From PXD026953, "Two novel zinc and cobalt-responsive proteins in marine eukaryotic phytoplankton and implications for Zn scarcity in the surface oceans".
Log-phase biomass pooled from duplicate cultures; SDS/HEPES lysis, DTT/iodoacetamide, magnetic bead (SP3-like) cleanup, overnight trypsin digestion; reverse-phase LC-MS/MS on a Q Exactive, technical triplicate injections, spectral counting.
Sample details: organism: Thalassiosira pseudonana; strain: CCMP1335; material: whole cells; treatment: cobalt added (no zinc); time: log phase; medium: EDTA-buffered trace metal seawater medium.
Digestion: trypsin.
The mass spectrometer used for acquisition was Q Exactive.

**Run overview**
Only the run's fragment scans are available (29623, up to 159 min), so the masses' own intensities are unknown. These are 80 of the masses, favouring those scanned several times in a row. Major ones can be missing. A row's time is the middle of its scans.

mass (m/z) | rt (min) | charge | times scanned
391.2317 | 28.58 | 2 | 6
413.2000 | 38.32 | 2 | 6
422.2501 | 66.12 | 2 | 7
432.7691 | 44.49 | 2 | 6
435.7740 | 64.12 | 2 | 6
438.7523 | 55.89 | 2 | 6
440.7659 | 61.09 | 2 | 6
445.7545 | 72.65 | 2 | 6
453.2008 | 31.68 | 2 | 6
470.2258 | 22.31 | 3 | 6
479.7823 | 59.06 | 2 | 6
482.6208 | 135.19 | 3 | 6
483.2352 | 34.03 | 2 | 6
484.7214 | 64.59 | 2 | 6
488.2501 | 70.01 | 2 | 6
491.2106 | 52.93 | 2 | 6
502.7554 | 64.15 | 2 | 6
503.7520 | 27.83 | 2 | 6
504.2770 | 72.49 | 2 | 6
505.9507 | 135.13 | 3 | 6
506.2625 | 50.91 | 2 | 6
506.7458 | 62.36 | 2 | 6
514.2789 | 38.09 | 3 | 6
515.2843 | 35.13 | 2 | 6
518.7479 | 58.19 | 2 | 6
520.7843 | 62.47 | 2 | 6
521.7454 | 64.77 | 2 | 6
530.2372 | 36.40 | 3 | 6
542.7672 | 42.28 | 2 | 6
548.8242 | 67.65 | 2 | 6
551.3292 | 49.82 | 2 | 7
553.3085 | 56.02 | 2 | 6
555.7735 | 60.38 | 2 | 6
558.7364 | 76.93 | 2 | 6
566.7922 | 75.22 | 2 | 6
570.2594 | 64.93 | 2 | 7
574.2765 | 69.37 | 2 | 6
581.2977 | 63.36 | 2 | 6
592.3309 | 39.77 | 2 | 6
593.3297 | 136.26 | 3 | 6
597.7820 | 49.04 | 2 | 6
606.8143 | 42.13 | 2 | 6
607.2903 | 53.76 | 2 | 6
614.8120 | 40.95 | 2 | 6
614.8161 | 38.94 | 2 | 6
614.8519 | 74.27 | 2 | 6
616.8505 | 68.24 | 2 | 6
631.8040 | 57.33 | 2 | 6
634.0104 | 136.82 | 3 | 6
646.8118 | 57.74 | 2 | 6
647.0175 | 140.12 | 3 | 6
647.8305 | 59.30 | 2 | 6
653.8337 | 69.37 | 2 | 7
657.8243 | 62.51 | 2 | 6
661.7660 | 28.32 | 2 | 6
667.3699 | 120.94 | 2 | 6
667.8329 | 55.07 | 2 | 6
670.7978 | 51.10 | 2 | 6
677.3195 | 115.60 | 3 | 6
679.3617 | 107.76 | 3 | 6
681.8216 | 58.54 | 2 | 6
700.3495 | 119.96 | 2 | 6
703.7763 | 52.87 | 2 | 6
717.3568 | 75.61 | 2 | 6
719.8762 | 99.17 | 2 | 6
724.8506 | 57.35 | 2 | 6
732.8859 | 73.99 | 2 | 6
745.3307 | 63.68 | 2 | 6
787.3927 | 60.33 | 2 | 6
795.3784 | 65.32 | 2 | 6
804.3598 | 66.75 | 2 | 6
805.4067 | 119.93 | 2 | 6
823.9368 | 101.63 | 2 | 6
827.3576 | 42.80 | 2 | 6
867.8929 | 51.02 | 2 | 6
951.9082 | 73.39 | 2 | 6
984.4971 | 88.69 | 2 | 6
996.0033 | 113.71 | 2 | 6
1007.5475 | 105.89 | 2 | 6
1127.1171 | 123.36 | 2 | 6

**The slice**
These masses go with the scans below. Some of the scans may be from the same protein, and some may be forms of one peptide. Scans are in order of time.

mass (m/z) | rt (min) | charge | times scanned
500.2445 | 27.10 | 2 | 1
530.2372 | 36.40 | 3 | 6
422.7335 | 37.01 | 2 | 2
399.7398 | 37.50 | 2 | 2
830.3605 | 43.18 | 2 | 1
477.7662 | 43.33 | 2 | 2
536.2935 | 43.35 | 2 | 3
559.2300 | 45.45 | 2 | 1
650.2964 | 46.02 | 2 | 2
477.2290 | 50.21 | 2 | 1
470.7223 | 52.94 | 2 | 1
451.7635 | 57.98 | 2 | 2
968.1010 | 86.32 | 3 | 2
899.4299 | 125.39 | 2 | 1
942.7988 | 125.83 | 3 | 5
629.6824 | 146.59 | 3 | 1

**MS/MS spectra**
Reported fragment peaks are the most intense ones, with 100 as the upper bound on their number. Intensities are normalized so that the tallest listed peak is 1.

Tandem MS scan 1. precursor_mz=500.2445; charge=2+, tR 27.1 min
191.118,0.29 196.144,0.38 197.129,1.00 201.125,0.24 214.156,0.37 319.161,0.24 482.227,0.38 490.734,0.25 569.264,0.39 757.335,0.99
Peak assignments: 201.125 [int LS], 214.156 [a2], 319.161 [y3], 482.227 [y4], 490.734 [prec-H2O 2+], 569.264 [y5], 757.335 [y7]
Proposed sequence: QLSTSYGDK as its M+1 isotope, 99%
Protein: V-type proton ATPase subunit C (THAPS_29053, B5YNY5, Thalassiosira pseudonana)

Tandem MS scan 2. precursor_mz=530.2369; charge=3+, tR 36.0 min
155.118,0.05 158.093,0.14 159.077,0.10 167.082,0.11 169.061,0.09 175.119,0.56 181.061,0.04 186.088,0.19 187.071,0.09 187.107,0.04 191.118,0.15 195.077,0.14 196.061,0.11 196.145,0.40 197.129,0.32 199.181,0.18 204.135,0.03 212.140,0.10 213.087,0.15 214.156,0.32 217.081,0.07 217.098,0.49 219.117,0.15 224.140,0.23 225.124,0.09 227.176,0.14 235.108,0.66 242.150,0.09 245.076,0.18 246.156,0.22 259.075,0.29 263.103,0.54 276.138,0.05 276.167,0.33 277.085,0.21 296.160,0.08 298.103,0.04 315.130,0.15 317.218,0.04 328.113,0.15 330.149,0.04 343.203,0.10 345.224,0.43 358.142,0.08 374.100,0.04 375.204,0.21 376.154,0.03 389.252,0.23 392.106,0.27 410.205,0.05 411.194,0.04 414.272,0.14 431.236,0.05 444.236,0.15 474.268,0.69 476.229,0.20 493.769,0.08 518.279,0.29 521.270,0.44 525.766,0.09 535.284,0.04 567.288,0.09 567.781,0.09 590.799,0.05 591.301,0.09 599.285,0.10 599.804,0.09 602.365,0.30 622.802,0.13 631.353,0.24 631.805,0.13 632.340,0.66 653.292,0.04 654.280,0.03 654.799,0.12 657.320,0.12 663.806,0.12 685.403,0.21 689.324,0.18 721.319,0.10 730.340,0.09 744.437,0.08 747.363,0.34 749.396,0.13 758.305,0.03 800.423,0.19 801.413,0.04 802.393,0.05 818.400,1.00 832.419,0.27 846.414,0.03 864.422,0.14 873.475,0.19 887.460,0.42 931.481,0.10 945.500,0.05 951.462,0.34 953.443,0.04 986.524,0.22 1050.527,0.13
Peak assignments: 158.093 [y1-NH3], 175.119 [y1], 235.108 [a2], 246.156 [y2], 263.103 [b2], 343.203 [y6-CH4SO 2+], 345.224 [y3], 358.142 [int EM(ox)V-H2O], 375.204 [y6 2+], 376.154 [int EM(ox)V], 444.236 [y8-CH4SO 2+], 474.268 [y4], 476.229 [y8 2+], 493.769 [y9-CH4SO 2+], 525.766 [y9 2+], 567.288 [y10-CH4SO 2+], 599.285 [y10 2+], 602.365 [y5], 631.805 [y11-CH4SO 2+], 654.799 [y11-H2O 2+], 663.806 [y11 2+], 685.403 [y6-CH4SO], 689.324 [y12-CH4SO 2+], 721.319 [y12 2+], 749.396 [y6], 800.423 [y7-CH4SO], 846.414 [y7-H2O], 864.422 [y7], 887.460 [y8-CH4SO], 951.462 [y8], 986.524 [y9-CH4SO], 1050.527 [y9]
Proposed sequence: FDEM(ox)VSDM(ox)KEVAR, 99%
Protein: 14-3-3-like protein (THAPSDRAFT_26146, B8BX06, Thalassiosira pseudonana)

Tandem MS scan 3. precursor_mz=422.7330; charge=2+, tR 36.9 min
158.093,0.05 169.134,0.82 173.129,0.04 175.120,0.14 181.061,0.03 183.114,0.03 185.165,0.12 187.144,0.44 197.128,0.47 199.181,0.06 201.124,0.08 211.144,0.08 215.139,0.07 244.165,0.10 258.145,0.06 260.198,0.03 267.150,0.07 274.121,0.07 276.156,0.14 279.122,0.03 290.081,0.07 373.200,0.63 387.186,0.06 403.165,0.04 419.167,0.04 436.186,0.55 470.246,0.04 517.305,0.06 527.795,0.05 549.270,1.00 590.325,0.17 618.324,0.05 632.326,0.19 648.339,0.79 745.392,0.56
Peak assignments: 169.134 [a2], 197.128 [b2], 258.145 [y2-H2O], 274.121 [int IC(cam)], 276.156 [y2], 290.081 [int C(cam)E], 373.200 [y6 2+], 403.165 [int IC(cam)E], 436.186 [y3], 470.246 [int PVIC(cam)], 549.270 [y4], 648.339 [y5], 745.392 [y6]
Proposed sequence: VPVIC(cam)EK, 99%
Protein: Autophagy-related protein (THAPSDRAFT_32176, B8BTK4, Thalassiosira pseudonana)

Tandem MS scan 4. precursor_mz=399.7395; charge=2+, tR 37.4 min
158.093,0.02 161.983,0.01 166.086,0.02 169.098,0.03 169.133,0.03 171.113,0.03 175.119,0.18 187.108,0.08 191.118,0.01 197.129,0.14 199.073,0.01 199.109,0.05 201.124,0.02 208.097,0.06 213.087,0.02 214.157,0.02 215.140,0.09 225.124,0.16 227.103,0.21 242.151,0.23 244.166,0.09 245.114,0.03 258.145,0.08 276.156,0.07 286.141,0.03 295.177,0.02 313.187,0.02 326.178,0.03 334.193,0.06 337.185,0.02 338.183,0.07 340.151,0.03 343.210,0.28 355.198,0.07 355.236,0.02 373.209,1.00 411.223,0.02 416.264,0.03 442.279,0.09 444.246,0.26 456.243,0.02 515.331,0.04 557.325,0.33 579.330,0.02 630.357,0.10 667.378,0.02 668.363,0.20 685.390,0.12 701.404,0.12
Peak assignments: 169.098 [int AP], 199.109 [int PE-CO], 214.157 [a2], 225.124 [b2-NH3], 227.103 [int PE], 242.151 [b2], 258.145 [y2-H2O], 276.156 [y2], 313.187 [int QLA], 334.193 [y6-H2O 2+], 355.198 [y3-H2O], 355.236 [b3], 373.209 [y3], 411.223 [int LAPE], 444.246 [y4], 557.325 [y5], 667.378 [y6-H2O], 668.363 [y6-NH3], 685.390 [y6]
Proposed sequence: IQLAPEK, 99%
Protein: Autophagy-related protein (THAPSDRAFT_32176, B8BTK4, Thalassiosira pseudonana)

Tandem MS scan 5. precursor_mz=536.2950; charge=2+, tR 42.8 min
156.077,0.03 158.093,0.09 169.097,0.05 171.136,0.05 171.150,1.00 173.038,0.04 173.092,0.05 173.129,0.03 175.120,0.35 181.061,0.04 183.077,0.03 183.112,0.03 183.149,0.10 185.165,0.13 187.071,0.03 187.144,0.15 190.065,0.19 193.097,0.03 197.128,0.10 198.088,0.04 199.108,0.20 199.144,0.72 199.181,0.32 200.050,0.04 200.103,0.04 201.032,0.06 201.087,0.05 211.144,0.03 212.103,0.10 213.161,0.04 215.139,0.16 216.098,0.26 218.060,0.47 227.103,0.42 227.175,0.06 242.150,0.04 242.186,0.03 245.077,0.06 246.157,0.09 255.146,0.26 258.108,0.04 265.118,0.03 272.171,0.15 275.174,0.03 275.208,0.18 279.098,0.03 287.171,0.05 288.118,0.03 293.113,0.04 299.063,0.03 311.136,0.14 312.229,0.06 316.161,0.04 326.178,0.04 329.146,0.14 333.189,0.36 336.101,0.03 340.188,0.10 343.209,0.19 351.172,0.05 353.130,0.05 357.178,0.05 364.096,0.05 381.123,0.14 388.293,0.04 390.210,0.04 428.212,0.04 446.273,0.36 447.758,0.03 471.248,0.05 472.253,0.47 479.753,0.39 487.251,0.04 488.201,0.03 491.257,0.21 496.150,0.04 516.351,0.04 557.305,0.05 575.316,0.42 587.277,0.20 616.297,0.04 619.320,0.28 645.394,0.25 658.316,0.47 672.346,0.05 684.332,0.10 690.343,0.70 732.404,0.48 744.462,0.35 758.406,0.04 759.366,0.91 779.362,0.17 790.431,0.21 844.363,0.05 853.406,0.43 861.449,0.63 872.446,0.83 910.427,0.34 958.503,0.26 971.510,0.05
Peak assignments: 158.093 [y1-NH3], 175.120 [y1], 183.149 [a2], 211.144 [b2], 340.188 [b3], 390.210 [y3], 479.753 [y8 2+], 491.257 [y4], 619.320 [y5], 732.404 [y6], 861.449 [y7], 958.503 [y8]
Proposed sequence: IPELQTQSR, 99%
Protein: Uncharacterized protein (THAPSDRAFT_20641, B8BT69, Thalassiosira pseudonana)

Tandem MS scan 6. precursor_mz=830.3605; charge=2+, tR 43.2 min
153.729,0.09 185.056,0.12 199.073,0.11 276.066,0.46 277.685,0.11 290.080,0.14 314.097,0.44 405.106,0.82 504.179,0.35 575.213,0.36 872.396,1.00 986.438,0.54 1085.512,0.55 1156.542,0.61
Peak assignments: 276.066 [b2], 290.080 [int C(cam)E], 405.106 [b3], 504.179 [b4], 575.213 [b5], 872.396 [y8], 986.438 [y9], 1085.512 [y10], 1156.542 [y11]
Proposed sequence: DC(cam)EVAVNPEC(cam)AGNPK, 90%
Protein: Uncharacterized protein (THAPSDRAFT_9268, B8CAU5, Thalassiosira pseudonana)

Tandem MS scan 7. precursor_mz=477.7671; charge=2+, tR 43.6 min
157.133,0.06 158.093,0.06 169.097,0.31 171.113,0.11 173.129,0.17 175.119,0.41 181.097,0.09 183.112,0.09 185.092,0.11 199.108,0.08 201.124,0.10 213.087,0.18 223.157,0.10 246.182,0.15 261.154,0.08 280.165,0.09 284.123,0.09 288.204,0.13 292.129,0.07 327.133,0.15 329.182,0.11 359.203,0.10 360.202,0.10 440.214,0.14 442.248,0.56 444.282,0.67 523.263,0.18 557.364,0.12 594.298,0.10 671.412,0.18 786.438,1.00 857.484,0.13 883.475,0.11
Peak assignments: 169.097 [b2], 171.113 [int PT-CO], 173.129 [int TV-CO], 181.097 [int PT-H2O], 183.112 [int TV-H2O], 185.092 [int PD-CO], 199.108 [int PT], 201.124 [int TV], 213.087 [int PD], 246.182 [y2], 284.123 [b3], 327.133 [int PDN], 440.214 [int PDNL], 442.248 [y8 2+], 444.282 [y4], 557.364 [y5], 671.412 [y6], 786.438 [y7]
Proposed sequence: APDNLPTVK, 99%
Protein: Uncharacterized protein (THAPSDRAFT_21348, B8BUT8, Thalassiosira pseudonana)

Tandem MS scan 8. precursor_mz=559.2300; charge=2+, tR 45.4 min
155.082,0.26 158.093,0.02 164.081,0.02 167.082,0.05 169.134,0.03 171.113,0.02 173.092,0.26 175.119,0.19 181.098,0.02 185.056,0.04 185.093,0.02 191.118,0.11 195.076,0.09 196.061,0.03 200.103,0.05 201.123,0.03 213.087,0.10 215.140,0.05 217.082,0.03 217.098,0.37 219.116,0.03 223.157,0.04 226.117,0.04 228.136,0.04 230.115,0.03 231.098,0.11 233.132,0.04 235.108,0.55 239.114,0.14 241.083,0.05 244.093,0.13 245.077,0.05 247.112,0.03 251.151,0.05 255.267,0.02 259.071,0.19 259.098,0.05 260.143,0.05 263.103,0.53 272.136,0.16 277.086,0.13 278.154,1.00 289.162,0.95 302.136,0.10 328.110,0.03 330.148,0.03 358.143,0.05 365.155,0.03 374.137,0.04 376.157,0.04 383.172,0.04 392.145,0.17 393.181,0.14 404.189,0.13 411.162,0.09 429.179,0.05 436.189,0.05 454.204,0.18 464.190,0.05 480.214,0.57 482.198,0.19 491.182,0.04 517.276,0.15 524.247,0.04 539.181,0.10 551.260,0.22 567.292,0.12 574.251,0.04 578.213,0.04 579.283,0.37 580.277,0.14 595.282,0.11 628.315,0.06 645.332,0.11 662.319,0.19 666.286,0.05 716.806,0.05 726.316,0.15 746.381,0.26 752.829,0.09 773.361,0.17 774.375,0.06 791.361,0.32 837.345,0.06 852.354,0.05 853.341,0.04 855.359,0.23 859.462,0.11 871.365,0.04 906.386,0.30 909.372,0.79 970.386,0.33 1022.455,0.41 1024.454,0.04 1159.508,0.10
Relative to scan 2, the neutral mass is about 471.24 Da lighter. The peaks in common include scan 2's b2. Shifted by that mass: that scan's y6 to 278.154 (y2 here), y7 to 393.181 (y3 here), y8 to 480.214 (y4 here), y9 to 579.283 (y5 here).
Peak assignments: 235.108 [a2], 260.143 [y2-H2O], 263.103 [b2], 278.154 [y2], 302.136 [int VSD], 374.137 [b3-H2O], 376.157 [y3-NH3], 392.145 [b3], 393.181 [y3], 480.214 [y4], 491.182 [int DEM(ox)V], 539.181 [b4], 574.251 [b5-CH4SO], 579.283 [y5], 662.319 [y6-CH4SO], 726.316 [y6], 791.361 [y7-CH4SO], 837.345 [y7-H2O], 855.359 [y7], 906.386 [y8-CH4SO], 970.386 [y8]
Proposed sequence: FDEM(ox)VSDMK, 99%
Protein: 14-3-3-like protein (THAPSDRAFT_26146, B8BX06, Thalassiosira pseudonana)

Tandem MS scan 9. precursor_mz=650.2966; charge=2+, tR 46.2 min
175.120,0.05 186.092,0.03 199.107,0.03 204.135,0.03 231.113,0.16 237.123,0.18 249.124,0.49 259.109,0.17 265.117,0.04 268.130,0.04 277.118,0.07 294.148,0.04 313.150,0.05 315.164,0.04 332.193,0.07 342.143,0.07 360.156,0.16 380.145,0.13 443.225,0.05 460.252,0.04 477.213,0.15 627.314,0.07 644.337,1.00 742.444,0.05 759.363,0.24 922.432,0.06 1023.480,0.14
Peak assignments: 204.135 [y2], 237.123 [int TY-CO], 249.124 [a2], 259.109 [b2-H2O], 265.117 [int TY], 277.118 [b2], 313.150 [int PSQ], 315.164 [y3-NH3], 332.193 [y3], 360.156 [b3-H2O], 380.145 [int TYD], 443.225 [y4-NH3], 460.252 [y4], 627.314 [y6-NH3], 644.337 [y6], 759.363 [y7], 922.432 [y8], 1023.480 [y9]
Proposed sequence: EFTYDPSQQGK, 99%
Protein: V-type proton ATPase subunit C (THAPS_29053, B5YNY5, Thalassiosira pseudonana)

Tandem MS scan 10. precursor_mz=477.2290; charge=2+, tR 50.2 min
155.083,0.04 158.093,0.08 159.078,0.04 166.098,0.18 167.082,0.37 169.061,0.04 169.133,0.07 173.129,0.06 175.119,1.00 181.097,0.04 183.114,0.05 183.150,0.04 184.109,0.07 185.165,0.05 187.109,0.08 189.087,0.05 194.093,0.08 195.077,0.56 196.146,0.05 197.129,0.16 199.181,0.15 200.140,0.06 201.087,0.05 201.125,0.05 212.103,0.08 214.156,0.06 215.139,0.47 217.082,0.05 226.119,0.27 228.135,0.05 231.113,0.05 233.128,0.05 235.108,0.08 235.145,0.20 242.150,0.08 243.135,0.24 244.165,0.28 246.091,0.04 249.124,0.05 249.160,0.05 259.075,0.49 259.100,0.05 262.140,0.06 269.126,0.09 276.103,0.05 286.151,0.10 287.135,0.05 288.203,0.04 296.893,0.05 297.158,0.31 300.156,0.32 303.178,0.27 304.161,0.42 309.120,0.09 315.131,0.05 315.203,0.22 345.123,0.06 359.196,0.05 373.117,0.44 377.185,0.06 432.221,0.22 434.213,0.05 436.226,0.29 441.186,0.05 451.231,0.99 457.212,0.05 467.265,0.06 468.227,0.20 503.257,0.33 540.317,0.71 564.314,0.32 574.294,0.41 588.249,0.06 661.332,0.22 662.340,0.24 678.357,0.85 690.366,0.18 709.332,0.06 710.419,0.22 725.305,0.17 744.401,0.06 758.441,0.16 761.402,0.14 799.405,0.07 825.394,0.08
Peak assignments: 158.093 [y1-NH3], 175.119 [y1], 212.103 [b2-CH4SO], 259.075 [b2-NH3], 276.103 [b2], 286.151 [y2-H2O], 287.135 [y2-NH3], 304.161 [y2], 373.117 [b3-NH3], 451.231 [y3], 468.227 [prec-H2O 2+], 564.314 [y4], 661.332 [y5-NH3], 678.357 [y5], 825.394 [y6]
Proposed sequence: QM(ox)NLFER, 99%
Protein: Uncharacterized protein (THAPSDRAFT_21348, B8BUT8, Thalassiosira pseudonana)

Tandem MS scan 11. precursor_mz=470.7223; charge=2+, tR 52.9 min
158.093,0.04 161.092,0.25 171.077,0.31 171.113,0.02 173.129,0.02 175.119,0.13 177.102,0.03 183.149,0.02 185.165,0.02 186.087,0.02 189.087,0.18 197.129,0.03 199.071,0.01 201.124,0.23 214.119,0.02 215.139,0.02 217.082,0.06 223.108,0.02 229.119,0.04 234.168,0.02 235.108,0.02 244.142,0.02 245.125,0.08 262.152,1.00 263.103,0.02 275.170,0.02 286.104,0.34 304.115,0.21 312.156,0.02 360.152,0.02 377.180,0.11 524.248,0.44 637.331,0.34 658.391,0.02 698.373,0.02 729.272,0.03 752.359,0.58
Peak assignments: 158.093 [y1-NH3], 161.092 [a2], 171.077 [b2-H2O], 175.119 [y1], 189.087 [b2], 199.071 [int TD-H2O], 201.124 [int DI-CO], 217.082 [int TD], 229.119 [int DI], 235.108 [int FD-CO], 244.142 [y2-H2O], 245.125 [y2-NH3], 262.152 [y2], 263.103 [int FD], 286.104 [b3-H2O], 304.115 [b3], 360.152 [y3-NH3], 377.180 [y3], 524.248 [y4], 637.331 [y5], 752.359 [y6]
Proposed sequence: STDIFDSR, 99%
Protein: Uncharacterized protein (THAPSDRAFT_21348, B8BUT8, Thalassiosira pseudonana)

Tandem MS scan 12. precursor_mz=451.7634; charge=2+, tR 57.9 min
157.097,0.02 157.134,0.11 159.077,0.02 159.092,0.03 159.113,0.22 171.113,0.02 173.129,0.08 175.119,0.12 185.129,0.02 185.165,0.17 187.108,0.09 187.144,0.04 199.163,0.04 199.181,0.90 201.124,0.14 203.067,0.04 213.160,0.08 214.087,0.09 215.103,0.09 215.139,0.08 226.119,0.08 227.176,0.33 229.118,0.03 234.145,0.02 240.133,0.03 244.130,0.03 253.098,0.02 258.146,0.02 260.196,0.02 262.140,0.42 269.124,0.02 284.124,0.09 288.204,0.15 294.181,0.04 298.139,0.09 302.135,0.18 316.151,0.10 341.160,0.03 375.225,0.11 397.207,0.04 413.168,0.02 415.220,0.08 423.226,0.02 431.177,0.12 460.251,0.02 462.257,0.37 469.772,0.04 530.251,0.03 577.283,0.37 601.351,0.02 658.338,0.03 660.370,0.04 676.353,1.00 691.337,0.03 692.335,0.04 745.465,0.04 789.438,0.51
Peak assignments: 173.129 [int SL-CO], 185.165 [int LV-CO], 187.108 [int VD-CO], 199.181 [a2], 201.124 [int SL], 203.067 [int DS], 213.160 [int LV], 215.103 [int VD], 227.176 [b2], 229.118 [int LD], 244.130 [y2-H2O], 262.140 [y2], 284.124 [int VDS-H2O], 298.139 [int DSL-H2O], 302.135 [int VDS], 316.151 [int DSL], 375.225 [y3], 415.220 [int LVDS], 431.177 [int DSLD], 462.257 [y4], 577.283 [y5], 658.338 [y6-H2O], 676.353 [y6], 789.438 [y7]
Proposed sequence: ILVDSLDK, 99%
Protein: V-type proton ATPase subunit C (THAPS_29053, B5YNY5, Thalassiosira pseudonana)

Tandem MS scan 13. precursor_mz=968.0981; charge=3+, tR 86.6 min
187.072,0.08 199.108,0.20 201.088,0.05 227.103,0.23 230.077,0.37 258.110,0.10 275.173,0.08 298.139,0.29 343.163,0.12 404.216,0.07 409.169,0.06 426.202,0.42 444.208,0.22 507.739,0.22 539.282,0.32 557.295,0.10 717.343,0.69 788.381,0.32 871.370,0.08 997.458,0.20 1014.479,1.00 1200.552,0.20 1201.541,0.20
Peak assignments: 187.072 [int AD], 199.108 [int EP-CO], 201.088 [int AE], 227.103 [int EP], 230.077 [b2], 258.110 [int AAD], 275.173 [y2], 298.139 [int PEA], 343.163 [b3], 404.216 [y3], 426.202 [b4-H2O], 444.208 [b4], 507.739 [y9 2+], 539.282 [b5-H2O], 557.295 [b5], 717.343 [y6], 788.381 [y7], 997.458 [y9-NH3], 1014.479 [y9], 1200.552 [y11]
Proposed sequence: DNLTLWTSDQAADAEAGEPEAPSEEK(me)N, 35%
Protein: 14-3-3-like protein (THAPSDRAFT_26146, B8BX06, Thalassiosira pseudonana), if the peptide is right

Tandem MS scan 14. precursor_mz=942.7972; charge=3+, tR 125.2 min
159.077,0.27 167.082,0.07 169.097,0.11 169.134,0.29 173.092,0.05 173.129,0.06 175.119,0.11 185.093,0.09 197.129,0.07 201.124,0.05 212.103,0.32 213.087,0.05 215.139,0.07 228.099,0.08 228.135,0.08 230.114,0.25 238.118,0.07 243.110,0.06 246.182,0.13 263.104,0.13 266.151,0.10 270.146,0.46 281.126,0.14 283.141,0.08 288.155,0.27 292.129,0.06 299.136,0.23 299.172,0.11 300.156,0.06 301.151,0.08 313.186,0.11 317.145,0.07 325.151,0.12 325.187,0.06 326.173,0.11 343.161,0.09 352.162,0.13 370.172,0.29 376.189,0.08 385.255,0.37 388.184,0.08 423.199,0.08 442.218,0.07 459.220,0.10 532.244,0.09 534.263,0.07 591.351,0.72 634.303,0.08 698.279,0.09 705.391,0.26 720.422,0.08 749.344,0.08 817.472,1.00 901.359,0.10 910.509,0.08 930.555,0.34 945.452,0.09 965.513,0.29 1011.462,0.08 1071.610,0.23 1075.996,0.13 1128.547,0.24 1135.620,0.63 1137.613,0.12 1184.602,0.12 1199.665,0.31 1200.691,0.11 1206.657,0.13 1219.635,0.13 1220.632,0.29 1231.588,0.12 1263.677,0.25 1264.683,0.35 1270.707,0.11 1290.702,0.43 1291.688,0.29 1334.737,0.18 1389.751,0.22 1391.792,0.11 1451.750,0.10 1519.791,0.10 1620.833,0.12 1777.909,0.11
Peak assignments: 159.077 [b2], 175.119 [y1], 212.103 [b3-H2O], 230.114 [b3], 299.136 [b4-H2O], 300.156 [int ALD], 301.151 [int ASAA], 317.145 [b4], 326.173 [int DLP], 370.172 [b5-H2O], 385.255 [y3], 388.184 [b5], 459.220 [b6], 720.422 [y6], 817.472 [y7], 930.555 [y8], 1184.602 [y22 2+], 1219.635 [y11], 1389.751 [y13], 1777.909 [y17]
Proposed sequence: ASASAALDAYQSATEVASSDLPPTHPIR, 99%
Protein: 14-3-3-like protein (THAPSDRAFT_26146, B8BX06, Thalassiosira pseudonana)

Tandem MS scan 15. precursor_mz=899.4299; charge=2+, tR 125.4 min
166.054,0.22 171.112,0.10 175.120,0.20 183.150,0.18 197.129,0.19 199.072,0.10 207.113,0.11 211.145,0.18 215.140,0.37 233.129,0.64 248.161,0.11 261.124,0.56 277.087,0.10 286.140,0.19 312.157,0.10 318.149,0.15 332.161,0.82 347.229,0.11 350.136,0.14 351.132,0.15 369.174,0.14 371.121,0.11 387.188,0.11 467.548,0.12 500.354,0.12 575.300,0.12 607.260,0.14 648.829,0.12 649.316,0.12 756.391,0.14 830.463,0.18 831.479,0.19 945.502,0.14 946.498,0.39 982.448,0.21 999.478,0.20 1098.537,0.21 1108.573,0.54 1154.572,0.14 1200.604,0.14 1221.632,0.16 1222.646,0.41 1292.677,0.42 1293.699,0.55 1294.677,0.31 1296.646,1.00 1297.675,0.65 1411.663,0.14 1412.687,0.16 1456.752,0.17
Peak assignments: 248.161 [y2], 286.140 [b3], 347.229 [y3], 369.174 [b4-H2O], 387.188 [b4], 648.829 [y11 2+], 756.391 [y6], 982.448 [y8-NH3], 999.478 [y8], 1098.537 [y9], 1296.646 [y11], 1411.663 [y12]
Proposed sequence: GDLTDPTVQDFFDVTK, 99%
Protein: Uncharacterized protein (THAPSDRAFT_21348, B8BUT8, Thalassiosira pseudonana)

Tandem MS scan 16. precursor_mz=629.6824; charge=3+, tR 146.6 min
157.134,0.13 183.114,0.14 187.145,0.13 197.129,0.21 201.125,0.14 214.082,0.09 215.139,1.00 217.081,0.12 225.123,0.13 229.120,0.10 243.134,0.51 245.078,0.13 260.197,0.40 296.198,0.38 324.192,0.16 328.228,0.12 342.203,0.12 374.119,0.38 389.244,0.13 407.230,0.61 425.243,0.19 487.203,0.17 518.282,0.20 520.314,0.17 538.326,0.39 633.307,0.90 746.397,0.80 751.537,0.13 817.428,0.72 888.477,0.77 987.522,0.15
Peak assignments: 183.114 [int VT-H2O], 201.125 [int VT], 215.139 [a2], 217.081 [int DE-CO], 225.123 [b2-H2O], 229.120 [int ID], 243.134 [b2], 245.078 [int DE], 260.197 [y2], 324.192 [b3-H2O], 342.203 [b3], 374.119 [int DEE], 389.244 [y3], 425.243 [b4-H2O], 487.203 [int IDEE], 518.282 [y4], 538.326 [b5-H2O], 633.307 [y5], 746.397 [y6], 817.428 [y7], 888.477 [y8], 987.522 [y9]
Proposed sequence: ELVTLISSGVAAIDEELK, 99%
Protein: V-type proton ATPase subunit C (THAPS_29053, B5YNY5, Thalassiosira pseudonana)

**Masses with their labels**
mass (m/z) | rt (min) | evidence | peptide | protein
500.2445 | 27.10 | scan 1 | QLSTSYGDK as its M+1 isotope | V-type proton ATPase subunit C (B5YNY5)
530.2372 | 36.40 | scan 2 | FDEM(ox)VSDM(ox)KEVAR | 14-3-3-like protein (B8BX06)
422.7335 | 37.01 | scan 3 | VPVIC(cam)EK | Autophagy-related protein (B8BTK4)
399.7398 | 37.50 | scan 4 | IQLAPEK | Autophagy-related protein (B8BTK4)
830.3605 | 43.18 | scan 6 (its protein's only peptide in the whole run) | DC(cam)EVAVNPEC(cam)AGNPK | Uncharacterized protein (B8CAU5) (rests on one peptide)
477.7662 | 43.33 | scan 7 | APDNLPTVK | Uncharacterized protein (B8BUT8)
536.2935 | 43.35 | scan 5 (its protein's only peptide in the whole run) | IPELQTQSR | Uncharacterized protein (B8BT69) (rests on one peptide)
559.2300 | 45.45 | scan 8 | FDEM(ox)VSDMK | 14-3-3-like protein (B8BX06)
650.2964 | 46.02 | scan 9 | EFTYDPSQQGK | V-type proton ATPase subunit C (B5YNY5)
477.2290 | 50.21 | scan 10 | QM(ox)NLFER | Uncharacterized protein (B8BUT8)
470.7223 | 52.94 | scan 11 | STDIFDSR | Uncharacterized protein (B8BUT8)
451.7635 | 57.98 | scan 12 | ILVDSLDK | V-type proton ATPase subunit C (B5YNY5)
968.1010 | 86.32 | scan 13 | DNLTLWTSDQAADAEAGEPEAPSEEK(me)N (only a guess) | 14-3-3-like protein (B8BX06), if the peptide is right
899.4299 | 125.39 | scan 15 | GDLTDPTVQDFFDVTK | Uncharacterized protein (B8BUT8)
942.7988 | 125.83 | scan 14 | ASASAALDAYQSATEVASSDLPPTHPIR | 14-3-3-like protein (B8BX06)
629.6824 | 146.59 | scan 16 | ELVTLISSGVAAIDEELK | V-type proton ATPase subunit C (B5YNY5)

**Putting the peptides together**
- Scans 1, 9, 12 and 16: 4 peptides of V-type proton ATPase subunit C (THAPS_29053, B5YNY5, Thalassiosira pseudonana). These scans cover residues 84-110, 214-224 and 294-301 of its 329 residues.
- Scans 2, 8 and 14: 3 peptides of 14-3-3-like protein (THAPSDRAFT_26146, B8BX06, Thalassiosira pseudonana). These scans cover residues 19-31 and 138-165 of its 247 residues. Scan 13 may belong here too.
- Scans 3 and 4: 2 peptides of Autophagy-related protein (THAPSDRAFT_32176, B8BTK4, Thalassiosira pseudonana). These scans cover residues 29-35 and 68-74 of its 125 residues.
- Scans 7, 10, 11 and 15: 4 peptides of Uncharacterized protein (THAPSDRAFT_21348, B8BUT8, Thalassiosira pseudonana). These scans cover residues 105-120, 144-151, 173-181 and 189-195 of its 251 residues.